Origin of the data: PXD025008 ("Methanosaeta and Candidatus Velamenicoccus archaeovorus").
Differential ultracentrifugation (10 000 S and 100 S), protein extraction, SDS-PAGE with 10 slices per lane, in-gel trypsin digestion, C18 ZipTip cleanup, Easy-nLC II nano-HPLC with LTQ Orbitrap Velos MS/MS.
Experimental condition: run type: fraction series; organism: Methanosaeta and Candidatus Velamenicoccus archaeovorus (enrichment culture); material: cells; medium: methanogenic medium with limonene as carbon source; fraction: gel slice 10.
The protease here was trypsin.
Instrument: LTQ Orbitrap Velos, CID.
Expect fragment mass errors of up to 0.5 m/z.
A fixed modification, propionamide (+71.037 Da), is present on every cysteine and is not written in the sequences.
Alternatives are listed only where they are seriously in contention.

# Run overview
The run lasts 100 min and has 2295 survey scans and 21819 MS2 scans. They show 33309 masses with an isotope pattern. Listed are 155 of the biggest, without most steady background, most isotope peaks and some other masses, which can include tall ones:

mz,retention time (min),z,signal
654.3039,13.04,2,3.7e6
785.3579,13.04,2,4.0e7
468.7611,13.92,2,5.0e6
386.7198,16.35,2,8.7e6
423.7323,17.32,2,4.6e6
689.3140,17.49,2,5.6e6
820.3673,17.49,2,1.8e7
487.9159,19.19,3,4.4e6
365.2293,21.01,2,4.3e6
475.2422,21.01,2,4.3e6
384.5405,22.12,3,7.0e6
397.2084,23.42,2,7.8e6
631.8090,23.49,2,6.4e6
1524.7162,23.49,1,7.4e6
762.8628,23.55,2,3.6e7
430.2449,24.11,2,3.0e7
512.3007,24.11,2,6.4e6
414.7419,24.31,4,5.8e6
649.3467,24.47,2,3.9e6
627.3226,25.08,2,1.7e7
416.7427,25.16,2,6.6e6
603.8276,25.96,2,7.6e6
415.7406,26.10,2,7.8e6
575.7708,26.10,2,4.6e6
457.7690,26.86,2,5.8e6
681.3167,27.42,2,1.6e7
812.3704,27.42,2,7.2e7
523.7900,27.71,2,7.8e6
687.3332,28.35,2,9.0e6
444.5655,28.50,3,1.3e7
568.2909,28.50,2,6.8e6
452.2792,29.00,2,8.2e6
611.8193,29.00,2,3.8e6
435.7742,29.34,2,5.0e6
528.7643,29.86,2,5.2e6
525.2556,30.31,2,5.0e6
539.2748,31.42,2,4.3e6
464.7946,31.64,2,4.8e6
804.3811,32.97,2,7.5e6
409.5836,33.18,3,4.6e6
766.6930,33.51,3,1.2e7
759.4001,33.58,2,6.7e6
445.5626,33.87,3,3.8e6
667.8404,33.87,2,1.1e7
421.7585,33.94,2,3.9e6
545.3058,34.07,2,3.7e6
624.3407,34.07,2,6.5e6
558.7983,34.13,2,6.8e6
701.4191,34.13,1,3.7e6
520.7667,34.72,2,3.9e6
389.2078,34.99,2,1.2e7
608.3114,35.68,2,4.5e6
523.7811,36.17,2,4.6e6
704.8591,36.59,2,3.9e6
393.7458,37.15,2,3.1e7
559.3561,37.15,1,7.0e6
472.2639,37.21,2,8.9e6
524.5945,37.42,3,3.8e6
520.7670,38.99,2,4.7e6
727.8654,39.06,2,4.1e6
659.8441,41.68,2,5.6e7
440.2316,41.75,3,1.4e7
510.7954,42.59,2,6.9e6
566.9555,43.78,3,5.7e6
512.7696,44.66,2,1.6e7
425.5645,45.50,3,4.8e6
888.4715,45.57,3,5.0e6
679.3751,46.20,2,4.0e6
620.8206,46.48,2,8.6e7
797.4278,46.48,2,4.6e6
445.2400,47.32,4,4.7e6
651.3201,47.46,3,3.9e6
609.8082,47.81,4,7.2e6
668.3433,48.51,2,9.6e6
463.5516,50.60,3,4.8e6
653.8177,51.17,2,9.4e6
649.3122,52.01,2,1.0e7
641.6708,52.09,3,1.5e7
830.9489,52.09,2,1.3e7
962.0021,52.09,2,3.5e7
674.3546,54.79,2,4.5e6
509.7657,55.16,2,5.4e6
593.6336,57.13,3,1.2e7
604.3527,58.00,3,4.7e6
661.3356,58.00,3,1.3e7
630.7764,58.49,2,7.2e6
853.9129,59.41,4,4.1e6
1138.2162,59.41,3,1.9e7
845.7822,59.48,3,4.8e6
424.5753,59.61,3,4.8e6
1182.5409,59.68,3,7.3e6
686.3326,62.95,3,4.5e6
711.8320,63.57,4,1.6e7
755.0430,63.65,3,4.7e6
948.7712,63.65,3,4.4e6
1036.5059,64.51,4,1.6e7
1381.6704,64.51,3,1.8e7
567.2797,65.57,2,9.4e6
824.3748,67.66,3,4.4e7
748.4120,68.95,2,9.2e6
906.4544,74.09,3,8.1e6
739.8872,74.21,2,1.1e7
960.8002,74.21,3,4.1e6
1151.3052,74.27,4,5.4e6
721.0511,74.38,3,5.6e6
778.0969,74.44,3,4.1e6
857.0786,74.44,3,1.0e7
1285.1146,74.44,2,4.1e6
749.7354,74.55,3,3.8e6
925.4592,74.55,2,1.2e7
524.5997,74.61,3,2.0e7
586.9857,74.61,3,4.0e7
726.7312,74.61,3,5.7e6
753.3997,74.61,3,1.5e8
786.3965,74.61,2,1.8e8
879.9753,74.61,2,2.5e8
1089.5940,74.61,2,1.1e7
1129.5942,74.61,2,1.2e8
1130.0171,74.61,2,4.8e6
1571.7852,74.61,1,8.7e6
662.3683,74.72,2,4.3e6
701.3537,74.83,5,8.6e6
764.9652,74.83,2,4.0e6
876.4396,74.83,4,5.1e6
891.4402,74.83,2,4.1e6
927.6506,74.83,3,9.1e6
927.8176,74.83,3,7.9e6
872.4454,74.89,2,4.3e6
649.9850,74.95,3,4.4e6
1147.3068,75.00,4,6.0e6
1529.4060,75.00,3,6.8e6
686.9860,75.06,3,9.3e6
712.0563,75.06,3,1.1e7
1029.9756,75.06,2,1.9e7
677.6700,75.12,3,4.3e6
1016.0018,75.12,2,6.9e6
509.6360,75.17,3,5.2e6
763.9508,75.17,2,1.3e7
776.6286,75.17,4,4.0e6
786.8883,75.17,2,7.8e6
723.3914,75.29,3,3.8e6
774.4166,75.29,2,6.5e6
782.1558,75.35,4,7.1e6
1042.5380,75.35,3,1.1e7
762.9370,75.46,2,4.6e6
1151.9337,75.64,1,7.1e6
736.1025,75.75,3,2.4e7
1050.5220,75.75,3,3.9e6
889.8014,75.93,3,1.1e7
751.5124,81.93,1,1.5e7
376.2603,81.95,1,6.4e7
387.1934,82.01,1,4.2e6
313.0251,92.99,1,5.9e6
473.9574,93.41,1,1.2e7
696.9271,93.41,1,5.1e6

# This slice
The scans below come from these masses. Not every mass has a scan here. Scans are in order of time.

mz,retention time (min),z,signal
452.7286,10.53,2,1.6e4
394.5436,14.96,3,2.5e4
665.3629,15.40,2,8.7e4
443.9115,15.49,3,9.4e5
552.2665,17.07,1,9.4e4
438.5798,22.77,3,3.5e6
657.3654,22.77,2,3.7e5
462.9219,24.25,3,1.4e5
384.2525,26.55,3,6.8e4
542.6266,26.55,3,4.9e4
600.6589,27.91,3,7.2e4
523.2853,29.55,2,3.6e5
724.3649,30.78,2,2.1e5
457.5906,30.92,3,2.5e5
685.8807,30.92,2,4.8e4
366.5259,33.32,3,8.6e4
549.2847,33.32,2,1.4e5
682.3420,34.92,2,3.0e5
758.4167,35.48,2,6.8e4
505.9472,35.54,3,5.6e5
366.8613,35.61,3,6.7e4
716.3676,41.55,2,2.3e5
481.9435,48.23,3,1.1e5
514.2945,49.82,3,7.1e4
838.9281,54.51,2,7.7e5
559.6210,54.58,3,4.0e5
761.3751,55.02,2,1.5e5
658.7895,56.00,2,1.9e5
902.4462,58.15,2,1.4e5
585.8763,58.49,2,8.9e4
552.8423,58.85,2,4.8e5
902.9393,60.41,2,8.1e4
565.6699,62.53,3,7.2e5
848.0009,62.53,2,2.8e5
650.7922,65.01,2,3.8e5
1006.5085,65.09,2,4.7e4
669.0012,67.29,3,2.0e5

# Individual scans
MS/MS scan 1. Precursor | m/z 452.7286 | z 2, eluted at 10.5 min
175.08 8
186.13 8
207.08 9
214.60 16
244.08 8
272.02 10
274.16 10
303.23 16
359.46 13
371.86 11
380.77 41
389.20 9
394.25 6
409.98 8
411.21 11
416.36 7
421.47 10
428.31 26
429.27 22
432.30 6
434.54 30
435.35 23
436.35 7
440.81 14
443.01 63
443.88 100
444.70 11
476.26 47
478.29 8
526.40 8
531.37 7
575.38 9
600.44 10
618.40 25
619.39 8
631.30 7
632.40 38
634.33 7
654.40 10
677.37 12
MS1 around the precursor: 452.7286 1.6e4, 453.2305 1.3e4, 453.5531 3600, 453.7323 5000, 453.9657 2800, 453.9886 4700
Matches:
1. GSQGVSDVR, 0.99
Peak identities: y1 175.08; y2 274.16; y7(2+) 380.77; y3 389.20; b5-H2O 411.21; parent-H2O(2+) 443.88; y4 476.26; y5 575.38; b7 631.30; y6 632.40

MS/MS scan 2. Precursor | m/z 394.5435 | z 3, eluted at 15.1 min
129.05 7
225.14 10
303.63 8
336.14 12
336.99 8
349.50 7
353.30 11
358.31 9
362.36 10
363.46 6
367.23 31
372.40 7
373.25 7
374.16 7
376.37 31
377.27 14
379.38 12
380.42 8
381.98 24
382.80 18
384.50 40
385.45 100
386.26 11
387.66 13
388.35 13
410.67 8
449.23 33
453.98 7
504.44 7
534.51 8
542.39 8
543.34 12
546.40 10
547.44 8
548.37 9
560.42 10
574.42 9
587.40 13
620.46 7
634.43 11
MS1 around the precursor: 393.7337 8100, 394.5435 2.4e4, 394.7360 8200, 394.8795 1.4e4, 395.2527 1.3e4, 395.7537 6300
Matches:
1. AKAESFVSGASK, 0.90
Peak identities: b7-H2O(2+) 358.31; y4 362.36; b7(2+) 367.23; a4 372.40; b8(2+) 410.67; y5 449.23; y6 548.37; b6 634.43

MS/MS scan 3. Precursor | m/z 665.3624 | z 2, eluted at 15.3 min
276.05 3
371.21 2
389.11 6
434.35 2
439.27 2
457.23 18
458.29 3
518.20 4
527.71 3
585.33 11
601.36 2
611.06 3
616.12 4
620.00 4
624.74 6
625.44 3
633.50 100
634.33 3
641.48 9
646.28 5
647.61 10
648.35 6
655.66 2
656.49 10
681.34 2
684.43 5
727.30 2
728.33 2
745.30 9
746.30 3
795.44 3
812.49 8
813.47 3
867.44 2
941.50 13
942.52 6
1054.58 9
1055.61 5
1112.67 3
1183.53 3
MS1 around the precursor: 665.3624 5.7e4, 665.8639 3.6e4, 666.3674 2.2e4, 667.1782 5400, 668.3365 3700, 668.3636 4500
Matches:
1. M[Oxidation]QLEQVKPAAAK, 0.99
Peak identities: b2 276.05; b3-H2O 371.21; b3 389.11; y5-H2O 439.27; y5 457.23; y5+i 458.29; b4 518.20; y10(2+) 527.71; y6 585.33; b5 646.28; parent-H2O(2+) 656.49; y7 684.43; b6-H2O 727.30; b6-NH3 728.33; b6 745.30; b6+i 746.30; y8-NH3 795.44; y8 812.49; y8+i 813.47; y9 941.50; y10 1054.58; y10+i 1055.61; b10 1112.67; b11 1183.53

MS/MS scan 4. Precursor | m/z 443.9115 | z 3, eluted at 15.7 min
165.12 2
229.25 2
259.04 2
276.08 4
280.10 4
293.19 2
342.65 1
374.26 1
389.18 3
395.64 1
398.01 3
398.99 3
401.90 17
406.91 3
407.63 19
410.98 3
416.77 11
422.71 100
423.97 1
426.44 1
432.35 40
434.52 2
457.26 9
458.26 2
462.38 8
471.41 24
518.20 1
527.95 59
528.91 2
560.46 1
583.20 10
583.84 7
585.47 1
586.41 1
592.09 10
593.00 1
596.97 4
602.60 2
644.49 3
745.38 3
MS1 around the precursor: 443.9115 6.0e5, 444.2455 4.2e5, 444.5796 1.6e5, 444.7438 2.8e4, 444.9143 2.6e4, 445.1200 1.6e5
The same neutral mass as scan 3, at another charge and at about the same time. The peaks in common include scan 3's b2, b3, b6, y5 and y10(2+).
Matches:
1. M[Oxidation]QLEQVKPAAAK, 0.99
Peak identities: b2-NH3 259.04; b2 276.08; y6(2+) 293.19; b3 389.18; y8(2+) 406.91; y5 457.26; y5+i 458.26; y9-H2O(2+) 462.38; y9(2+) 471.41; y10(2+) 527.95; y11(2+) 592.09; b6 745.38

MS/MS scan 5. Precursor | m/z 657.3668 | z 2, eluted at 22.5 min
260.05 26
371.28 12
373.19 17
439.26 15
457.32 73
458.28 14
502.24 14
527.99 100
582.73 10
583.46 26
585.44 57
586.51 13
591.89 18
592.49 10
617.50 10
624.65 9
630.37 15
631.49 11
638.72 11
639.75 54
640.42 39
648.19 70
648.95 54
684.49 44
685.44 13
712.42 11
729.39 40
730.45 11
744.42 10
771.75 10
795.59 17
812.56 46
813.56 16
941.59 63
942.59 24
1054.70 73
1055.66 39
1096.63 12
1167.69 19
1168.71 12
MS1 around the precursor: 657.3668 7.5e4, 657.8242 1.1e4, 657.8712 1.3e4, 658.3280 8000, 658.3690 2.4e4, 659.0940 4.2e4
Against scan 3, the neutral mass is about 15.99 Da lighter. Shared peaks include scan 3's y5, y6, y7, y8, y9, y10 and y10(2+). Shifted by that mass: that scan's b2 to 260.05, b3 to 373.19, b4 to 502.24, b5 to 630.37, b6 to 729.39.
Matches:
1. MQLEQVKPAAAK, 0.99
Peak identities: b2 260.05; b3 373.19; y5-H2O 439.26; y5 457.32; y5+i 458.28; b4 502.24; y10(2+) 527.99; y6 585.44; y6+i 586.51; y11(2+) 591.89; b5 630.37; parent-H2O(2+) 648.19; y7 684.49; y7+i 685.44; b6-NH3 712.42; b6 729.39; b6+i 730.45; y8-NH3 795.59; y8 812.56; y8+i 813.56; y9 941.59; y9+i 942.59; y10 1054.70; y10+i 1055.66; b10 1096.63; b11 1167.69; b11+i 1168.71

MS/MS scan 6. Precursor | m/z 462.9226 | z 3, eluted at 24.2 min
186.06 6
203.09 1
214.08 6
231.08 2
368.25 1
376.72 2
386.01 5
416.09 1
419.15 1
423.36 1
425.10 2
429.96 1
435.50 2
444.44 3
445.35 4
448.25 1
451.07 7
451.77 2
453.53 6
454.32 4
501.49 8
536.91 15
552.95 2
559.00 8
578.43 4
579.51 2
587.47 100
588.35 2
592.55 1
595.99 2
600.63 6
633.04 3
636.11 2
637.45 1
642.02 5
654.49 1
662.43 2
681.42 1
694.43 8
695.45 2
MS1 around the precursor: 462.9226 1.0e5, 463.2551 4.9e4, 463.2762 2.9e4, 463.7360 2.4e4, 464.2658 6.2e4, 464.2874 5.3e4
Matches:
1. NVTAGVNPM[Oxidation]ALKR, 0.90
Peak identities: a2 186.06; b2 214.08; y9(2+) 501.49; y10(2+) 536.91; y11(2+) 587.47

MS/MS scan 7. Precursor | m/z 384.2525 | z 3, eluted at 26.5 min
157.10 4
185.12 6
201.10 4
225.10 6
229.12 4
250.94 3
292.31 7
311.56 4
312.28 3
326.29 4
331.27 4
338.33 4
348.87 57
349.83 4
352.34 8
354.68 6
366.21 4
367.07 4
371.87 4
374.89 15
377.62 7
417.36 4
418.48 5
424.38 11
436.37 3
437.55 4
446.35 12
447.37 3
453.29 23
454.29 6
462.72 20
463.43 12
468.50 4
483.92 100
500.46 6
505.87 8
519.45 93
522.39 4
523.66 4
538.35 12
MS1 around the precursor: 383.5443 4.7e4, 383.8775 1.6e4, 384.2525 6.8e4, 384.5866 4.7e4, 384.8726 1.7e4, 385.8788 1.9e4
Matches:
1. IANRPVLIVR, 0.75
Peak identities: b2 185.12; y6(2+) 348.87; y8(2+) 483.92; y4 500.46; y9(2+) 519.45

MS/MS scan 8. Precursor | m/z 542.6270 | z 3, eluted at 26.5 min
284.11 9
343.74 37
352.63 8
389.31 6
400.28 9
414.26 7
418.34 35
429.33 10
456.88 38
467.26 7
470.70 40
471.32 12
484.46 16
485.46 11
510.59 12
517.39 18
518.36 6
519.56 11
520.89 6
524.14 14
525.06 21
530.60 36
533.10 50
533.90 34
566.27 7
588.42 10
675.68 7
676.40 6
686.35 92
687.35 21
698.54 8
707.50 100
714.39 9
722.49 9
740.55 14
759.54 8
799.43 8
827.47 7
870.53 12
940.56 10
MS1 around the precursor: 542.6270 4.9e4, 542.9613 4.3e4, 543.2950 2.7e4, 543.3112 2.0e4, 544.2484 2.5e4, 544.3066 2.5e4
Matches:
1. KAPAVVSCIPQNAEK, 0.99
Peak identities: b6(2+) 284.11; y6(2+) 343.74; y7(2+) 400.28; b8(2+) 414.26; b5 467.26; b9(2+) 470.70; b10(2+) 519.56; y9(2+) 530.60; b6 566.27; b13(2+) 675.68; y6 686.35; y6+i 687.35; b14(2+) or y14-H2O(2+) 740.55; y7 799.43; b8 827.47; b9 940.56

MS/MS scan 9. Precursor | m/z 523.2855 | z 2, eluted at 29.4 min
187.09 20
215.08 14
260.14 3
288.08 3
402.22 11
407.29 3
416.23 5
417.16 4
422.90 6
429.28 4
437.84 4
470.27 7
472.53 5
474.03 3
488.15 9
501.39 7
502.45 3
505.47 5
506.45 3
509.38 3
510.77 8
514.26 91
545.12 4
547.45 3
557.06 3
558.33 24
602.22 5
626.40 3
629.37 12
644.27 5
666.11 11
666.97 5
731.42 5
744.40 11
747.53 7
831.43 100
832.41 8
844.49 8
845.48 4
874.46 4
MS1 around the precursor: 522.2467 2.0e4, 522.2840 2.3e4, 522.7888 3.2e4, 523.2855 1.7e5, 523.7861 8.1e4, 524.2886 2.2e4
Matches:
1. TLSDAGVNIR, 0.99
Peak identities: a2 187.09; b2 215.08; y2 288.08; y3 402.22; y8(2+) 416.23; b4 417.16; b5-H2O 470.27; b5 488.15; y4 501.39; y4+i 502.45; parent-H2O(2+) 514.26; b6 545.12; y5 558.33; b7-H2O 626.40; y6 629.37; b7 644.27; y7 744.40; y8 831.43; y8+i 832.41

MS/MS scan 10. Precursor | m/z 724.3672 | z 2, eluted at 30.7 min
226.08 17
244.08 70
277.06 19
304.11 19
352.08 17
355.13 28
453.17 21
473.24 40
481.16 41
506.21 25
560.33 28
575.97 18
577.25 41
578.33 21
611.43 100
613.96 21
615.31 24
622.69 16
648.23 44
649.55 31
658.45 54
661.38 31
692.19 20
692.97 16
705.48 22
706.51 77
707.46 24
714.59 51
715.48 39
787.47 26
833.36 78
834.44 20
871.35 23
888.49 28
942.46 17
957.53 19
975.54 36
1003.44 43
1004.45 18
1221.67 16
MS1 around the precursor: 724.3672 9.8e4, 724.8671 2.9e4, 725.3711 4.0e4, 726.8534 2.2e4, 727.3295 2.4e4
Matches:
1. LIAM[Oxidation]GINAAASDER, 0.99
Peak identities: y2 304.11; y4 506.21; y11(2+) 575.97; y5 577.25; y12(2+) 611.43; b6 615.31; y6 648.23; y8 833.36; y8+i 834.44; b9 871.35; b10 942.46; y10 1003.44; y10+i 1004.45; y12 1221.67

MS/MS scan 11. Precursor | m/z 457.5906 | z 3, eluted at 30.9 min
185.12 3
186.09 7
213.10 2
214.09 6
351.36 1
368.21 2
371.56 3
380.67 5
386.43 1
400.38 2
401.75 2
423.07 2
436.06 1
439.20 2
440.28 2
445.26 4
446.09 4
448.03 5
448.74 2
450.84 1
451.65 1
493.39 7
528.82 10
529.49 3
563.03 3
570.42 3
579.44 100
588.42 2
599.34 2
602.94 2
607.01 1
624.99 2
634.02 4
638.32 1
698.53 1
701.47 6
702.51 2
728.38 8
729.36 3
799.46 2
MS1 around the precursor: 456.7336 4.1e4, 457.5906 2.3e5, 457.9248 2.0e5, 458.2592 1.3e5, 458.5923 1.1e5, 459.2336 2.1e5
Against scan 6, the neutral mass is about 16.00 Da lighter. Recurring here: scan 6's b2. Shifted by that mass, divided by the ion's charge: that scan's y9(2+) to 493.39, y10(2+) to 528.82, y11(2+) to 579.44.
Matches:
1. NVTAGVNPMALKR, 0.90
Peak identities: a2 186.09; b2 214.09; y9(2+) 493.39; y10(2+) 528.82; y11-H2O(2+) 570.42; y11(2+) 579.44

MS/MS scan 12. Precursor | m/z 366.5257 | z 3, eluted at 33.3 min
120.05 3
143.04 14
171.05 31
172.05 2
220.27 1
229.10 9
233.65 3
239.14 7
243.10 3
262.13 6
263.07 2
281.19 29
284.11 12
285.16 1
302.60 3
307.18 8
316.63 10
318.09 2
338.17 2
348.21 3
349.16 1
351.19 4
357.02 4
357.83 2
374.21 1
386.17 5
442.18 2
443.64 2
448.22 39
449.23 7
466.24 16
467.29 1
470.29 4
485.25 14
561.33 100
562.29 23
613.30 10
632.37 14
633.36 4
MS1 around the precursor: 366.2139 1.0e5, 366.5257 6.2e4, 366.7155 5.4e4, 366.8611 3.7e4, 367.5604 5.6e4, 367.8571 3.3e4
Matches:
1. KQEVFDFGK, 0.99
Peak identities: imm F 120.05; a2 229.10; y4(2+) 233.65; b2-H2O 239.14; b4(2+) 243.10; y5(2+) 307.18; b5(2+) 316.63; y3 351.19; b3 386.17; y4 466.24; b4 or y8(2+) 485.25; y5 613.30; b5 632.37; b5+i 633.36

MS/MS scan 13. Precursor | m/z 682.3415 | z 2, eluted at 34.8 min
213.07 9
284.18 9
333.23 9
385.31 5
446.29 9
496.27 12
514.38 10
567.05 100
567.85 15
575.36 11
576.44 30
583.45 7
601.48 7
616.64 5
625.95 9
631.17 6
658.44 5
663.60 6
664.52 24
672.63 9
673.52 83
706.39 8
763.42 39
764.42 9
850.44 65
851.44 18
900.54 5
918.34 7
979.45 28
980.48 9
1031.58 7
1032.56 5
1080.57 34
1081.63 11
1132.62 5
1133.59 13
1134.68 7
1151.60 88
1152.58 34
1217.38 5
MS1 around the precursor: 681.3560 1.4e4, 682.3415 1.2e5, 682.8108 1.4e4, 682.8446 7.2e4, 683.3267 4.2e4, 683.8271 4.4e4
Matches:
1. LVATESGMELGEK, 0.99
Peak identities: b2 213.07; b3 284.18; y3 333.23; b4 385.31; y4 446.29; b5-H2O 496.27; b5 514.38; y5 575.36; y11(2+) 576.44; b6-H2O 583.45; b6 601.48; y12(2+) 625.95; b7 658.44; parent-H2O(2+) 673.52; y6 706.39; y7 763.42; y7+i 764.42; y8 850.44; y8+i 851.44; b9-H2O 900.54; b9 918.34; y9 979.45; y9+i 980.48; b10 1031.58; b10+i 1032.56; y10 1080.57; y10+i 1081.63; y11-H2O 1133.59; y11-H2O+i 1134.68; y11 1151.60; y11+i 1152.58

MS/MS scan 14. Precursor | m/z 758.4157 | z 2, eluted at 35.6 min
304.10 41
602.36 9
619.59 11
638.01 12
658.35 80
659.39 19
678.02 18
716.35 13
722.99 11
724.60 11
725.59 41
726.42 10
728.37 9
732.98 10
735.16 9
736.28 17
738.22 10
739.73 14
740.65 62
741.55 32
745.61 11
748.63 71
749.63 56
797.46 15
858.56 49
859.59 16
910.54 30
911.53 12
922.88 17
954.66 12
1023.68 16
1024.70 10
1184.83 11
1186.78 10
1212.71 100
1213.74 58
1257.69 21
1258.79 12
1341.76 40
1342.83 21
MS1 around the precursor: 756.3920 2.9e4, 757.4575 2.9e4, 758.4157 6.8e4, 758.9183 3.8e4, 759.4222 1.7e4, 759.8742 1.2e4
Matches:
1. LQAYLLRPGAEER, 0.90
Peak identities: y2 304.10; y10(2+) 602.36; y11(2+) 638.01; y6 658.35; y6+i 659.39; y7-NH3 797.46; b7 858.56; b7+i 859.59; y8-NH3 910.54; y8-NH3+i 911.53; y9-NH3 1023.68; y9-NH3+i 1024.70; b11 1212.71; b11+i 1213.74; y11-NH3 1257.69; y11-NH3+i 1258.79; b12 1341.76; b12+i 1342.83

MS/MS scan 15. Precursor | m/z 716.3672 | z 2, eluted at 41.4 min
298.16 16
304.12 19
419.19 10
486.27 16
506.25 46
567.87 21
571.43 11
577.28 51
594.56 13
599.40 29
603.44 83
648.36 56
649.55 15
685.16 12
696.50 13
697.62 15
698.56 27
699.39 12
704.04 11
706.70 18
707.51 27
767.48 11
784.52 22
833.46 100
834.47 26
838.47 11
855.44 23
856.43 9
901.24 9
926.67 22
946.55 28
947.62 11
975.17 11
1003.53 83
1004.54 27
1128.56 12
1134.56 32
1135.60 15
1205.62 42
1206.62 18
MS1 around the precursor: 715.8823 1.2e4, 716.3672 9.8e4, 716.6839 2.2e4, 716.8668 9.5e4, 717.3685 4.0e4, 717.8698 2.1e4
Relative to scan 10, the neutral mass is about 16.00 Da lighter. Recurring here: that scan's y2, y4, y5, y6, y8 and y10. Moved by the same mass, divided by the ion's charge: that scan's b6 to 599.40, b9 to 855.44, b10 to 926.67, y11(2+) to 567.87, y12 to 1205.62.
Matches:
1. LIAMGINAAASDER, 0.99
Peak identities: b3 298.16; y2 304.12; y3 419.19; b5 486.27; y4 506.25; y11(2+) 567.87; a6 571.43; y5 577.28; b6 599.40; y12(2+) 603.44; y6 648.36; y6+i 649.55; b7-NH3 696.50; parent-H2O(2+) 707.51; b8-NH3 767.48; b8 784.52; y8 833.46; y8+i 834.47; b9-NH3 838.47; b9 855.44; b9+i 856.43; b10 926.67; y9 946.55; y9+i 947.62; y10 1003.53; y10+i 1004.54; b12 1128.56; y11 1134.56; y11+i 1135.60; y12 1205.62; y12+i 1206.62

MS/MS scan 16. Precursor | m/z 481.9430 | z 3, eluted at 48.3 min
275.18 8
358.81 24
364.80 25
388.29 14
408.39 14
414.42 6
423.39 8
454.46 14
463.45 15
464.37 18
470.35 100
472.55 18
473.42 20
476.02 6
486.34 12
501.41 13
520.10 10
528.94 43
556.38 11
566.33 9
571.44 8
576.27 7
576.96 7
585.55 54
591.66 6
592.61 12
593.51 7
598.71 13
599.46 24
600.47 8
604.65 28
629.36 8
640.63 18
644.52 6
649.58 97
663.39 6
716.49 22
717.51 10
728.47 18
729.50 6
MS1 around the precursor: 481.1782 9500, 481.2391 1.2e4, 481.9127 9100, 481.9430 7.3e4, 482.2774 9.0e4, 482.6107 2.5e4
Matches:
1. RITDLESQLLQK, 0.99
Peak identities: y2 275.18; y6(2+) 358.81; b6(2+) 364.80; y3 388.29; b7(2+) 408.39; y7-H2O(2+) 414.42; y7(2+) 423.39; b8-H2O(2+) 463.45; b8(2+) 472.55; parent-H2O(3+) 476.02; b4 486.34; y4 501.41; b9(2+) 528.94; a5 571.44; b10(2+) 585.55; b5 599.46; b5+i 600.47; y5 629.36; b11-H2O(2+) 640.63; y11(2+) 644.52; b11(2+) 649.58; y6 716.49; y6+i 717.51; b6 728.47; b6+i 729.50

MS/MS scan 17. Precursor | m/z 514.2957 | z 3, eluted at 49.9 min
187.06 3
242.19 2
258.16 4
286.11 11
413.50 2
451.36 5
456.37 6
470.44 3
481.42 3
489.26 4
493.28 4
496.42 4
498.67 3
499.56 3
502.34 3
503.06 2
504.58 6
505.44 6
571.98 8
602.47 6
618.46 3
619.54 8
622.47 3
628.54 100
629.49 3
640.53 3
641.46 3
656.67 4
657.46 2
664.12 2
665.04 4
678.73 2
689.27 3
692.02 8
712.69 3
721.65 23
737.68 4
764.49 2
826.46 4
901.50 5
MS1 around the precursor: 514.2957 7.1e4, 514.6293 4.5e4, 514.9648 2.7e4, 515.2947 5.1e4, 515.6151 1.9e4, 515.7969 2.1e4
Matches:
1. VWLKIPDAEAATVK, 0.99
Peak identities: a2 258.16; b2 286.11; y9(2+) 451.36; y5 489.26; y11(2+) 571.98; y6 618.46; y12-H2O(2+) 619.54; b5-H2O 622.47; y12(2+) 628.54; b5 640.53; y13(2+) 721.65; y9 901.50

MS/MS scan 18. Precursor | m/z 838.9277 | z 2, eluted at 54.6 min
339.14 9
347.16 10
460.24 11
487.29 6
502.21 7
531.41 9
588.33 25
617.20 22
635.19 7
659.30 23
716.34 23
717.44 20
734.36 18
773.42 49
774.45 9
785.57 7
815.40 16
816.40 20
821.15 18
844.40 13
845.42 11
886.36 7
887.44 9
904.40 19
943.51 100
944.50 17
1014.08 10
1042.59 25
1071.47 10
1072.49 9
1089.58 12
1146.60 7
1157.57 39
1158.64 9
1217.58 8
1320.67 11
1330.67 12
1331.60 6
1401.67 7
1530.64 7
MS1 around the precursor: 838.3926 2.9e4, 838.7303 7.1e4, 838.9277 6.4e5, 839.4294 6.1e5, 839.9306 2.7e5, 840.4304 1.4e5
Matches:
1. ELNYDVVANAGALAEK, 0.99
Peak identities: b3-H2O 339.14; y3 347.16; y4 460.24; b4-H2O 502.21; y5 531.41; y6 588.33; b5-H2O 617.20; b5 635.19; y7 659.30; b6-H2O 716.34; b6 734.36; y8 773.42; y8+i 774.45; b7-H2O 815.40; b7-NH3 816.40; y9 844.40; b8-H2O 886.36; b8-NH3 887.44; b8 904.40; y10 943.51; y10+i 944.50; y11 1042.59; b10-H2O 1071.47; b10 1089.58; b11 1146.60; y12 1157.57; y12+i 1158.64; b12 1217.58; y13 1320.67; b13 1330.67; b13+i 1331.60; b14 1401.67; b15 1530.64

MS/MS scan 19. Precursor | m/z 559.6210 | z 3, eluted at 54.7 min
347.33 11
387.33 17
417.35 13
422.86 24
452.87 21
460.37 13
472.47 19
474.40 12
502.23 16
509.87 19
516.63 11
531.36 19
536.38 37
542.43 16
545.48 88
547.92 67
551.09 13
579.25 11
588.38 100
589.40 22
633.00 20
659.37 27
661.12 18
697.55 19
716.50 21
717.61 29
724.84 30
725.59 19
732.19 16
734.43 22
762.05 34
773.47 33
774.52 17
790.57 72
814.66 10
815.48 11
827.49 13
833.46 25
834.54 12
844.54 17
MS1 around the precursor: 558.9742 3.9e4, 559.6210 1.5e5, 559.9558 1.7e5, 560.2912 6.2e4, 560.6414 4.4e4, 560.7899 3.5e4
The same neutral mass as scan 18, in a different charge state and at about the same time. Recurring here: that scan's b6, y3, y4, y5, y6, y7, y8 and y9.
Matches:
1. ELNYDVVANAGALAEK, 0.99
Peak identities: y3 347.33; y8(2+) 387.33; y9(2+) 422.86; b8(2+) 452.87; y4 460.37; y10(2+) 472.47; b9(2+) 509.87; y5 531.36; b10-H2O(2+) 536.38; b10(2+) 545.48; y6 588.38; y6+i 589.40; y7 659.37; y13(2+) 661.12; b6 734.43; y8 773.47; b7-H2O 815.48; y9-NH3 827.49; b7 833.46; b7+i 834.54; y9 844.54

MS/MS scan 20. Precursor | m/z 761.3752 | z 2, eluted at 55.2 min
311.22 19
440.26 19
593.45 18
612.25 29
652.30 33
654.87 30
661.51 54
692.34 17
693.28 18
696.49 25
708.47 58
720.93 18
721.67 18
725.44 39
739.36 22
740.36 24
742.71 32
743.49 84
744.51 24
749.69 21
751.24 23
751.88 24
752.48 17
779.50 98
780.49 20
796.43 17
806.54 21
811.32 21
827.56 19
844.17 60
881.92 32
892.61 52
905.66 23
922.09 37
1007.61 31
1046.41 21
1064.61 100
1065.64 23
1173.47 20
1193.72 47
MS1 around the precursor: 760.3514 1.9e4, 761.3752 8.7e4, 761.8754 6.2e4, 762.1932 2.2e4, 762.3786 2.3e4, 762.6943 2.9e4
Matches:
1. EAQEGDLADYVLAK, 0.99
Peak identities: b3-H2O 311.22; b4-H2O 440.26; y5 593.45; b6-H2O 612.25; y12(2+) 661.51; y6 708.47; b7-H2O 725.44; b7 743.49; b7+i 744.51; y7 779.50; y7+i 780.49; b8-H2O 796.43; y8 892.61; y9 1007.61; y10 1064.61; y10+i 1065.64; y11 1193.72

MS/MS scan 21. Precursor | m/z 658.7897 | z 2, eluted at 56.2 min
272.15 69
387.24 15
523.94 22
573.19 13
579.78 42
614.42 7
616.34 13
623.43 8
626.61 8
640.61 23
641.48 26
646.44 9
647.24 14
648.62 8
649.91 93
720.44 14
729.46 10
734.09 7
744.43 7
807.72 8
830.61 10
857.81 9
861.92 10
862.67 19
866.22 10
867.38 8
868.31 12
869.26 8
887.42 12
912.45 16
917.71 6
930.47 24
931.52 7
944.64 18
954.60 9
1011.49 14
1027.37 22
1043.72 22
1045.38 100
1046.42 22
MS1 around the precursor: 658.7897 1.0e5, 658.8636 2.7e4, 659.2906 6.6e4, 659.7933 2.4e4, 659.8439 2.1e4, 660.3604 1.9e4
Matches:
1. ASFGSM[Oxidation]FWDPR, 0.99
Peak identities: y2 272.15; y3 387.24; y4 573.19; y9(2+) 579.78; y10-H2O(2+) 614.42; y10(2+) 623.43; parent-H2O(2+) 649.91; y5 720.44; b7 744.43; b8-H2O 912.45; b8 930.47; b8+i 931.52; y7 954.60; y8 1011.49; b9-H2O 1027.37; b9 1045.38; b9+i 1046.42

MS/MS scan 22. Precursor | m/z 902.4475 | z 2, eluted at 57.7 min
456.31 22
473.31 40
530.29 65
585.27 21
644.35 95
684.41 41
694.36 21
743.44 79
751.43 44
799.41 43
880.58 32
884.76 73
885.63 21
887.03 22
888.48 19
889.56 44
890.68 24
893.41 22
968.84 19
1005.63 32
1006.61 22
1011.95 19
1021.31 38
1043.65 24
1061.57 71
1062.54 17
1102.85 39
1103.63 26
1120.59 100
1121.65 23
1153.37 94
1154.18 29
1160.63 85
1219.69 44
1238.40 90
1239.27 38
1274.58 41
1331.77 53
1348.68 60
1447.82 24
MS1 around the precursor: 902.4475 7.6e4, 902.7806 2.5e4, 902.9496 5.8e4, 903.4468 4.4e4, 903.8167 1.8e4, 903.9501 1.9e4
Matches:
1. DAGLVEVDVYVNGPGSGR, 0.99
Peak identities: b5 456.31; y5 473.31; y6 530.29; b6 585.27; y7 644.35; b7 684.41; y8 743.44; b8 799.41; y9-H2O 888.48; parent-H2O(2+) 893.41; y10 1005.63; y10+i 1006.61; b10-H2O 1043.65; b10 1061.57; b10+i 1062.54; y11 1120.59; y11+i 1121.65; b11 1160.63; y12 1219.69; b12 1274.58; b13 1331.77; y13 1348.68; y14 1447.82

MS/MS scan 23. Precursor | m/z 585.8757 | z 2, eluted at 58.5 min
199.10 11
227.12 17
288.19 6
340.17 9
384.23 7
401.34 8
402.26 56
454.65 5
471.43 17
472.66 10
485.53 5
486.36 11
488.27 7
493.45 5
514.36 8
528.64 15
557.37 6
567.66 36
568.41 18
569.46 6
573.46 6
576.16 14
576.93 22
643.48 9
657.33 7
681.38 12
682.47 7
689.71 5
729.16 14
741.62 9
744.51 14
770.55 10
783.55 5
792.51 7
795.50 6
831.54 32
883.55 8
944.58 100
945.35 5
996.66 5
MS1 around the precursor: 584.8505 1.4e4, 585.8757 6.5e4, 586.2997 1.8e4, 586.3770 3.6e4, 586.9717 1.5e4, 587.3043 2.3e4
Matches:
1. IILSTELIIR, 0.99
Peak identities: a2 199.10; b2 227.12; y2 288.19; b3 340.17; y3-NH3 384.23; y3 401.34; y4 514.36; parent-H2O(2+) 576.93; y5 643.48; b6 657.33; y6 744.51; b7 770.55; y7 831.54; b8 883.55; y8 944.58; b9 996.66

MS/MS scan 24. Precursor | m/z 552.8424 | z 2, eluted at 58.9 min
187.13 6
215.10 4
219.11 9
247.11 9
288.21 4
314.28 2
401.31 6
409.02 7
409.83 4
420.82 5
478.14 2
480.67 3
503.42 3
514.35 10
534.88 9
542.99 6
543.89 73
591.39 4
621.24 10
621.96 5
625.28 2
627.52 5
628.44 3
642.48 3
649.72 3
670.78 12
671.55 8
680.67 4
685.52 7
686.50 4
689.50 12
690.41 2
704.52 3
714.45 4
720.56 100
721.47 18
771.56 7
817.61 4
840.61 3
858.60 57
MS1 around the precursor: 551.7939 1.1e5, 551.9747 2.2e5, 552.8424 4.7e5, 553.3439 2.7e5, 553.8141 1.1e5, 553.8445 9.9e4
Matches:
1. VFSGSILLLR, 0.99
Peak identities: a2 219.11; b2 247.11; y2 288.21; y5(2+) 314.28; y3 401.31; b5 478.14; y9(2+) 503.42; y4 514.35; parent-H2O(2+) 543.89; b6 591.39; y5 627.52; y5+i 628.44; b7 704.52; y6 714.45; y7 771.56; b8 817.61; y8-H2O 840.61; y8 858.60

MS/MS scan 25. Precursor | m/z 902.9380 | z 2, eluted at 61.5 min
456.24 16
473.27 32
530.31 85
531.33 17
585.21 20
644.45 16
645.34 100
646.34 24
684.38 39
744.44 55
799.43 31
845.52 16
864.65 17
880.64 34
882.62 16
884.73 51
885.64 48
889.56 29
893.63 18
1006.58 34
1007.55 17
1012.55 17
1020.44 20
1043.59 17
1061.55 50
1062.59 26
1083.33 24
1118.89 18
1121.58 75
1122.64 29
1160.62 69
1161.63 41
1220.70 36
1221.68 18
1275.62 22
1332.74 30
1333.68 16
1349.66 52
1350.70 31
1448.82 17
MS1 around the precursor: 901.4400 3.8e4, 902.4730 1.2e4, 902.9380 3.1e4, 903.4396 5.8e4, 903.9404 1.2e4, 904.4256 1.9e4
Relative to scan 22, the neutral mass is about 0.98 Da heavier. The peaks in common include scan 22's b5, b6, b7, b8, b10, b11, y5 and y6.
Matches:
1. DAGLVEVDVYVN[Deamidated]GPGSGR, 0.99
Peak identities: b5 456.24; y5 473.27; y6 530.31; y6+i 531.33; b6 585.21; y7 645.34; y7+i 646.34; b7 684.38; y8 744.44; b8 799.43; y17(2+) 845.52; y10 1006.58; y10+i 1007.55; b10-H2O 1043.59; b10 1061.55; b10+i 1062.59; y11 1121.58; y11+i 1122.64; b11 1160.62; b11+i 1161.63; y12 1220.70; y12+i 1221.68; b12 1275.62; b13 1332.74; b13+i 1333.68; y13 1349.66; y13+i 1350.70; y14 1448.82

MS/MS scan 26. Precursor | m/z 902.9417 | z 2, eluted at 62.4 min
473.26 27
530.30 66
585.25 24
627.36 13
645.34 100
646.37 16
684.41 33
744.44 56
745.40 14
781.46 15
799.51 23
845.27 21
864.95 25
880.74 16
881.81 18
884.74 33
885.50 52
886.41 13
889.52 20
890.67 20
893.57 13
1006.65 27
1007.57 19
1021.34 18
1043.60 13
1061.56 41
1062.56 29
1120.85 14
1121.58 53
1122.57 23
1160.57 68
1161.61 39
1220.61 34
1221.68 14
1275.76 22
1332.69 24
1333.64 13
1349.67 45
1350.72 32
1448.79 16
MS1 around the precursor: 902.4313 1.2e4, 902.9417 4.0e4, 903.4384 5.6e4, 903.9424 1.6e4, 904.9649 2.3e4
Same precursor as scan 25. The peaks in common include that scan's y6, y7, y8, y10, y11, y12, y13 and y14.
Matches:
1. DAGLVEVDVYVN[Deamidated]GPGSGR, 0.99
Peak identities: y5 473.26; y6 530.30; b6 585.25; y7-H2O 627.36; y7 645.34; y7+i 646.37; b7 684.41; y8 744.44; y8+i 745.40; b8-H2O 781.46; b8 799.51; y9-H2O 889.52; y10 1006.65; y10+i 1007.57; b10-H2O 1043.60; b10 1061.56; b10+i 1062.56; y11 1121.58; y11+i 1122.57; b11 1160.57; b11+i 1161.61; y12 1220.61; y12+i 1221.68; b12 1275.76; b13 1332.69; b13+i 1333.64; y13 1349.67; y13+i 1350.72; y14 1448.79

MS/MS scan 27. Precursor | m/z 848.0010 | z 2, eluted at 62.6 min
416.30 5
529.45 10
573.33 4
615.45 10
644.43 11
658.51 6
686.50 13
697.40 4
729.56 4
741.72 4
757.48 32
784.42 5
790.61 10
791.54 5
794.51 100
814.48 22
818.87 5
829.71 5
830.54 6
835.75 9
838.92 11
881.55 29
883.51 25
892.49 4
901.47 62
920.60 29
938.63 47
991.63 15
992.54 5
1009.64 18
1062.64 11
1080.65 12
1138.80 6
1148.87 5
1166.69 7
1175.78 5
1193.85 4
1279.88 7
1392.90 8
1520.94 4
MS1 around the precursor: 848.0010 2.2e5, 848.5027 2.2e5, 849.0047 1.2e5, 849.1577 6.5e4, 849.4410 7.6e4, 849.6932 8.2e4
Matches:
1. IVAAFIAAGSPPALLQR, 0.99
Peak identities: y3 416.30; y4 529.45; b6 615.45; a7 658.51; b7 686.50; y6 697.40; a8 729.56; b8 757.48; y7 794.51; b9 814.48; parent-H2O(2+) 838.92; y8 881.55; b10-H2O 883.51; b10 901.47; y9-H2O 920.60; y9 938.63; y10-H2O 991.63; y10 1009.64; y11-H2O 1062.64; y11 1080.65; a13 1138.80; b13 1166.69; y12-H2O 1175.78; y12 1193.85; b14 1279.88; b15 1392.90; b16 1520.94

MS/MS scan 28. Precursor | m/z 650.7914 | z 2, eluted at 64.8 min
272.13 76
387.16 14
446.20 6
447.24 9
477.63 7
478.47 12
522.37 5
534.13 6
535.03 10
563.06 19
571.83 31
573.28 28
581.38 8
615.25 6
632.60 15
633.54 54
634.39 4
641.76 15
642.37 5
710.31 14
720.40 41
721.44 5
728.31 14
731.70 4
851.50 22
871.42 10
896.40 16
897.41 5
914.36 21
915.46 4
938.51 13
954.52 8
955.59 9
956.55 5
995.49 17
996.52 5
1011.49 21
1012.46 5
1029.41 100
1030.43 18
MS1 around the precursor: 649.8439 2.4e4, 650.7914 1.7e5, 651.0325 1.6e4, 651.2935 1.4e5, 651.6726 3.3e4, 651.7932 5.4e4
Compared with scan 21, this peptide measures about 16.00 Da lighter. Shared peaks include that scan's y2, y3, y4 and y5. Shifted by that mass: that scan's b7 to 728.31, b8 to 914.36, b9 to 1029.41, y7 to 938.51, y8 to 995.49.
Matches:
1. ASFGSMFWDPR, 0.99
Peak identities: y2 272.13; y3 387.16; y9(2+) 571.83; y4 573.28; b6 581.38; y10(2+) 615.25; parent-H2O(2+) 641.76; b7-H2O 710.31; y5 720.40; y5+i 721.44; b7 728.31; y6 851.50; b8-H2O 896.40; b8 914.36; b8+i 915.46; y7 938.51; y8 995.49; y8+i 996.52; b9-H2O 1011.49; b9-H2O+i 1012.46; b9 1029.41; b9+i 1030.43

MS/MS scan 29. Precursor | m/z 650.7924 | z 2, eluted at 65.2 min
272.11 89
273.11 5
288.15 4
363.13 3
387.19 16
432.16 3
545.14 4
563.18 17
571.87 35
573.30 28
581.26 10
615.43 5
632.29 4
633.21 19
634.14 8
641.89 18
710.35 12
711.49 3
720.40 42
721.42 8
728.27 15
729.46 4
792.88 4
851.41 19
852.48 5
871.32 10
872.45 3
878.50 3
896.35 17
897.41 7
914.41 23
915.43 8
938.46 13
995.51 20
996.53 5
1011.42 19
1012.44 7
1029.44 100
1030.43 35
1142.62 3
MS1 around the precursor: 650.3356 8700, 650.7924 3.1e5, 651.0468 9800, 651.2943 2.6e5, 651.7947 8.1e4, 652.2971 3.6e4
The same precursor as scan 28 and at about the same time. Shared peaks include scan 28's y3, y4, y5, y6, y7, y8, y9(2+) and y10(2+).
Matches:
1. ASFGSMFWDPR, 0.99
Peak identities: y2 272.11; b3-H2O 288.15; b4 363.13; y3 387.19; b5-H2O 432.16; b6-H2O 563.18; y9(2+) 571.87; y4 573.30; b6 581.26; y10(2+) 615.43; parent-H2O(2+) 641.89; b7-H2O 710.35; b7-H2O+i 711.49; y5 720.40; y5+i 721.42; b7 728.27; b7+i 729.46; y6 851.41; y6+i 852.48; b8-H2O 896.35; b8 914.41; b8+i 915.43; y7 938.46; y8 995.51; y8+i 996.53; b9-H2O 1011.42; b9 1029.44; b9+i 1030.43; y9 1142.62

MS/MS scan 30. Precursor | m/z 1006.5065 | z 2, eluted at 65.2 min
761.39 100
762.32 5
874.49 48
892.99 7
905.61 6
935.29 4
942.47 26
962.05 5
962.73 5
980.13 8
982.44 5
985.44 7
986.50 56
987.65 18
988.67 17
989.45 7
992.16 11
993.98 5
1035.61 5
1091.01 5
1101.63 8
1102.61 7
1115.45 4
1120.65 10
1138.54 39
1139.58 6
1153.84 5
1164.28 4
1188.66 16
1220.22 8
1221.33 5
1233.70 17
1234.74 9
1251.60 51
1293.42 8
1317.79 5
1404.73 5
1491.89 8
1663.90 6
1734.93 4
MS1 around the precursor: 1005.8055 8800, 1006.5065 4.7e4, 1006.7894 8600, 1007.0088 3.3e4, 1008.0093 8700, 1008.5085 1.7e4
Matches:
1. YLIMSSESNILPSDIAMK, 0.99
Peak identities: y7 761.39; y7+i 762.32; y8 874.49; y10 1101.63; y10+i 1102.61; b10-H2O 1120.65; b10 1138.54; b10+i 1139.58; y11 1188.66; b11-H2O 1233.70; b11-H2O+i 1234.74; b11 1251.60; y12 1317.79; y13 1404.73; y14 1491.89; b15 1663.90; b16 1734.93

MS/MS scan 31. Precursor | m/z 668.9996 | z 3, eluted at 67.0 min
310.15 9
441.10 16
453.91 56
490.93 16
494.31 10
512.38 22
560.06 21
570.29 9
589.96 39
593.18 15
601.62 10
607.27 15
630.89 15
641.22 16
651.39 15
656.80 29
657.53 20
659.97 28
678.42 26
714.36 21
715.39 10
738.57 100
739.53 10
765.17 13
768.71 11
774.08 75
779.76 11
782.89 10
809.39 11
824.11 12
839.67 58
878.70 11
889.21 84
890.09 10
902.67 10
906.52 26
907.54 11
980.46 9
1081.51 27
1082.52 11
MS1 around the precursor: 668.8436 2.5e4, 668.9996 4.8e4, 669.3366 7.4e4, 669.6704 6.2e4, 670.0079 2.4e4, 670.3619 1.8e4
Matches:
1. EVVMAGHYPDPMALSFLK, 0.99
Peak identities: b3-H2O 310.15; y8(2+) 453.91; y4 494.31; y10(2+) or y15(3+) 560.06; b11-H2O(2+) 589.96; y16(3+) 593.18; y5 607.27; y11(2+) 641.22; y6 678.42; y13(2+) 738.57; y14(2+) 774.08; y7 809.39; y15(2+) 839.67; y16(2+) 889.21; y8 906.52; y8+i 907.54; b10-H2O 1081.51; b10-H2O+i 1082.52

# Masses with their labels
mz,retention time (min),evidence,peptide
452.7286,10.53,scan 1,GSQGVSDVR
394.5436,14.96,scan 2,AKAESFVSGASK
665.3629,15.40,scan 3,M[Oxidation]QLEQVKPAAAK
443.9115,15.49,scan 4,M[Oxidation]QLEQVKPAAAK
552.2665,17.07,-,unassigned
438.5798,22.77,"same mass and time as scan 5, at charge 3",MQLEQVKPAAAK
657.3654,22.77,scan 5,MQLEQVKPAAAK
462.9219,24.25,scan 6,NVTAGVNPM[Oxidation]ALKR
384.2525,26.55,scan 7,IANRPVLIVR (uncertain)
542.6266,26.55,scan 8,KAPAVVSCIPQNAEK
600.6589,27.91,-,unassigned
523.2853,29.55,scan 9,TLSDAGVNIR
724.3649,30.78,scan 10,LIAM[Oxidation]GINAAASDER
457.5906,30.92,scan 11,NVTAGVNPMALKR
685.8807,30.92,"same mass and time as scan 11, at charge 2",NVTAGVNPMALKR
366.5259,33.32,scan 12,KQEVFDFGK
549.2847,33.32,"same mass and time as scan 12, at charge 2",KQEVFDFGK
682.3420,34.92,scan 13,LVATESGMELGEK
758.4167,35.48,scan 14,LQAYLLRPGAEER
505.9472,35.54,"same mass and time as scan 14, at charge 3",LQAYLLRPGAEER
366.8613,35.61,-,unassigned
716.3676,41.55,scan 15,LIAMGINAAASDER
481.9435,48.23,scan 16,RITDLESQLLQK
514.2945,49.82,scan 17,VWLKIPDAEAATVK
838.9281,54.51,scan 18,ELNYDVVANAGALAEK
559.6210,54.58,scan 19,ELNYDVVANAGALAEK
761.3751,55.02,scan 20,EAQEGDLADYVLAK
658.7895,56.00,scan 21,ASFGSM[Oxidation]FWDPR
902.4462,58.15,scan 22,DAGLVEVDVYVNGPGSGR
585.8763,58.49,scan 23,IILSTELIIR
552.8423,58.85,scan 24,VFSGSILLLR
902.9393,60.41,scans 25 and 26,DAGLVEVDVYVN[Deamidated]GPGSGR
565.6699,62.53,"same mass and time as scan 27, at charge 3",IVAAFIAAGSPPALLQR
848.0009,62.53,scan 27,IVAAFIAAGSPPALLQR
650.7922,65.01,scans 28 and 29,ASFGSMFWDPR
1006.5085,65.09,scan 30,YLIMSSESNILPSDIAMK
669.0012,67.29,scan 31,EVVMAGHYPDPMALSFLK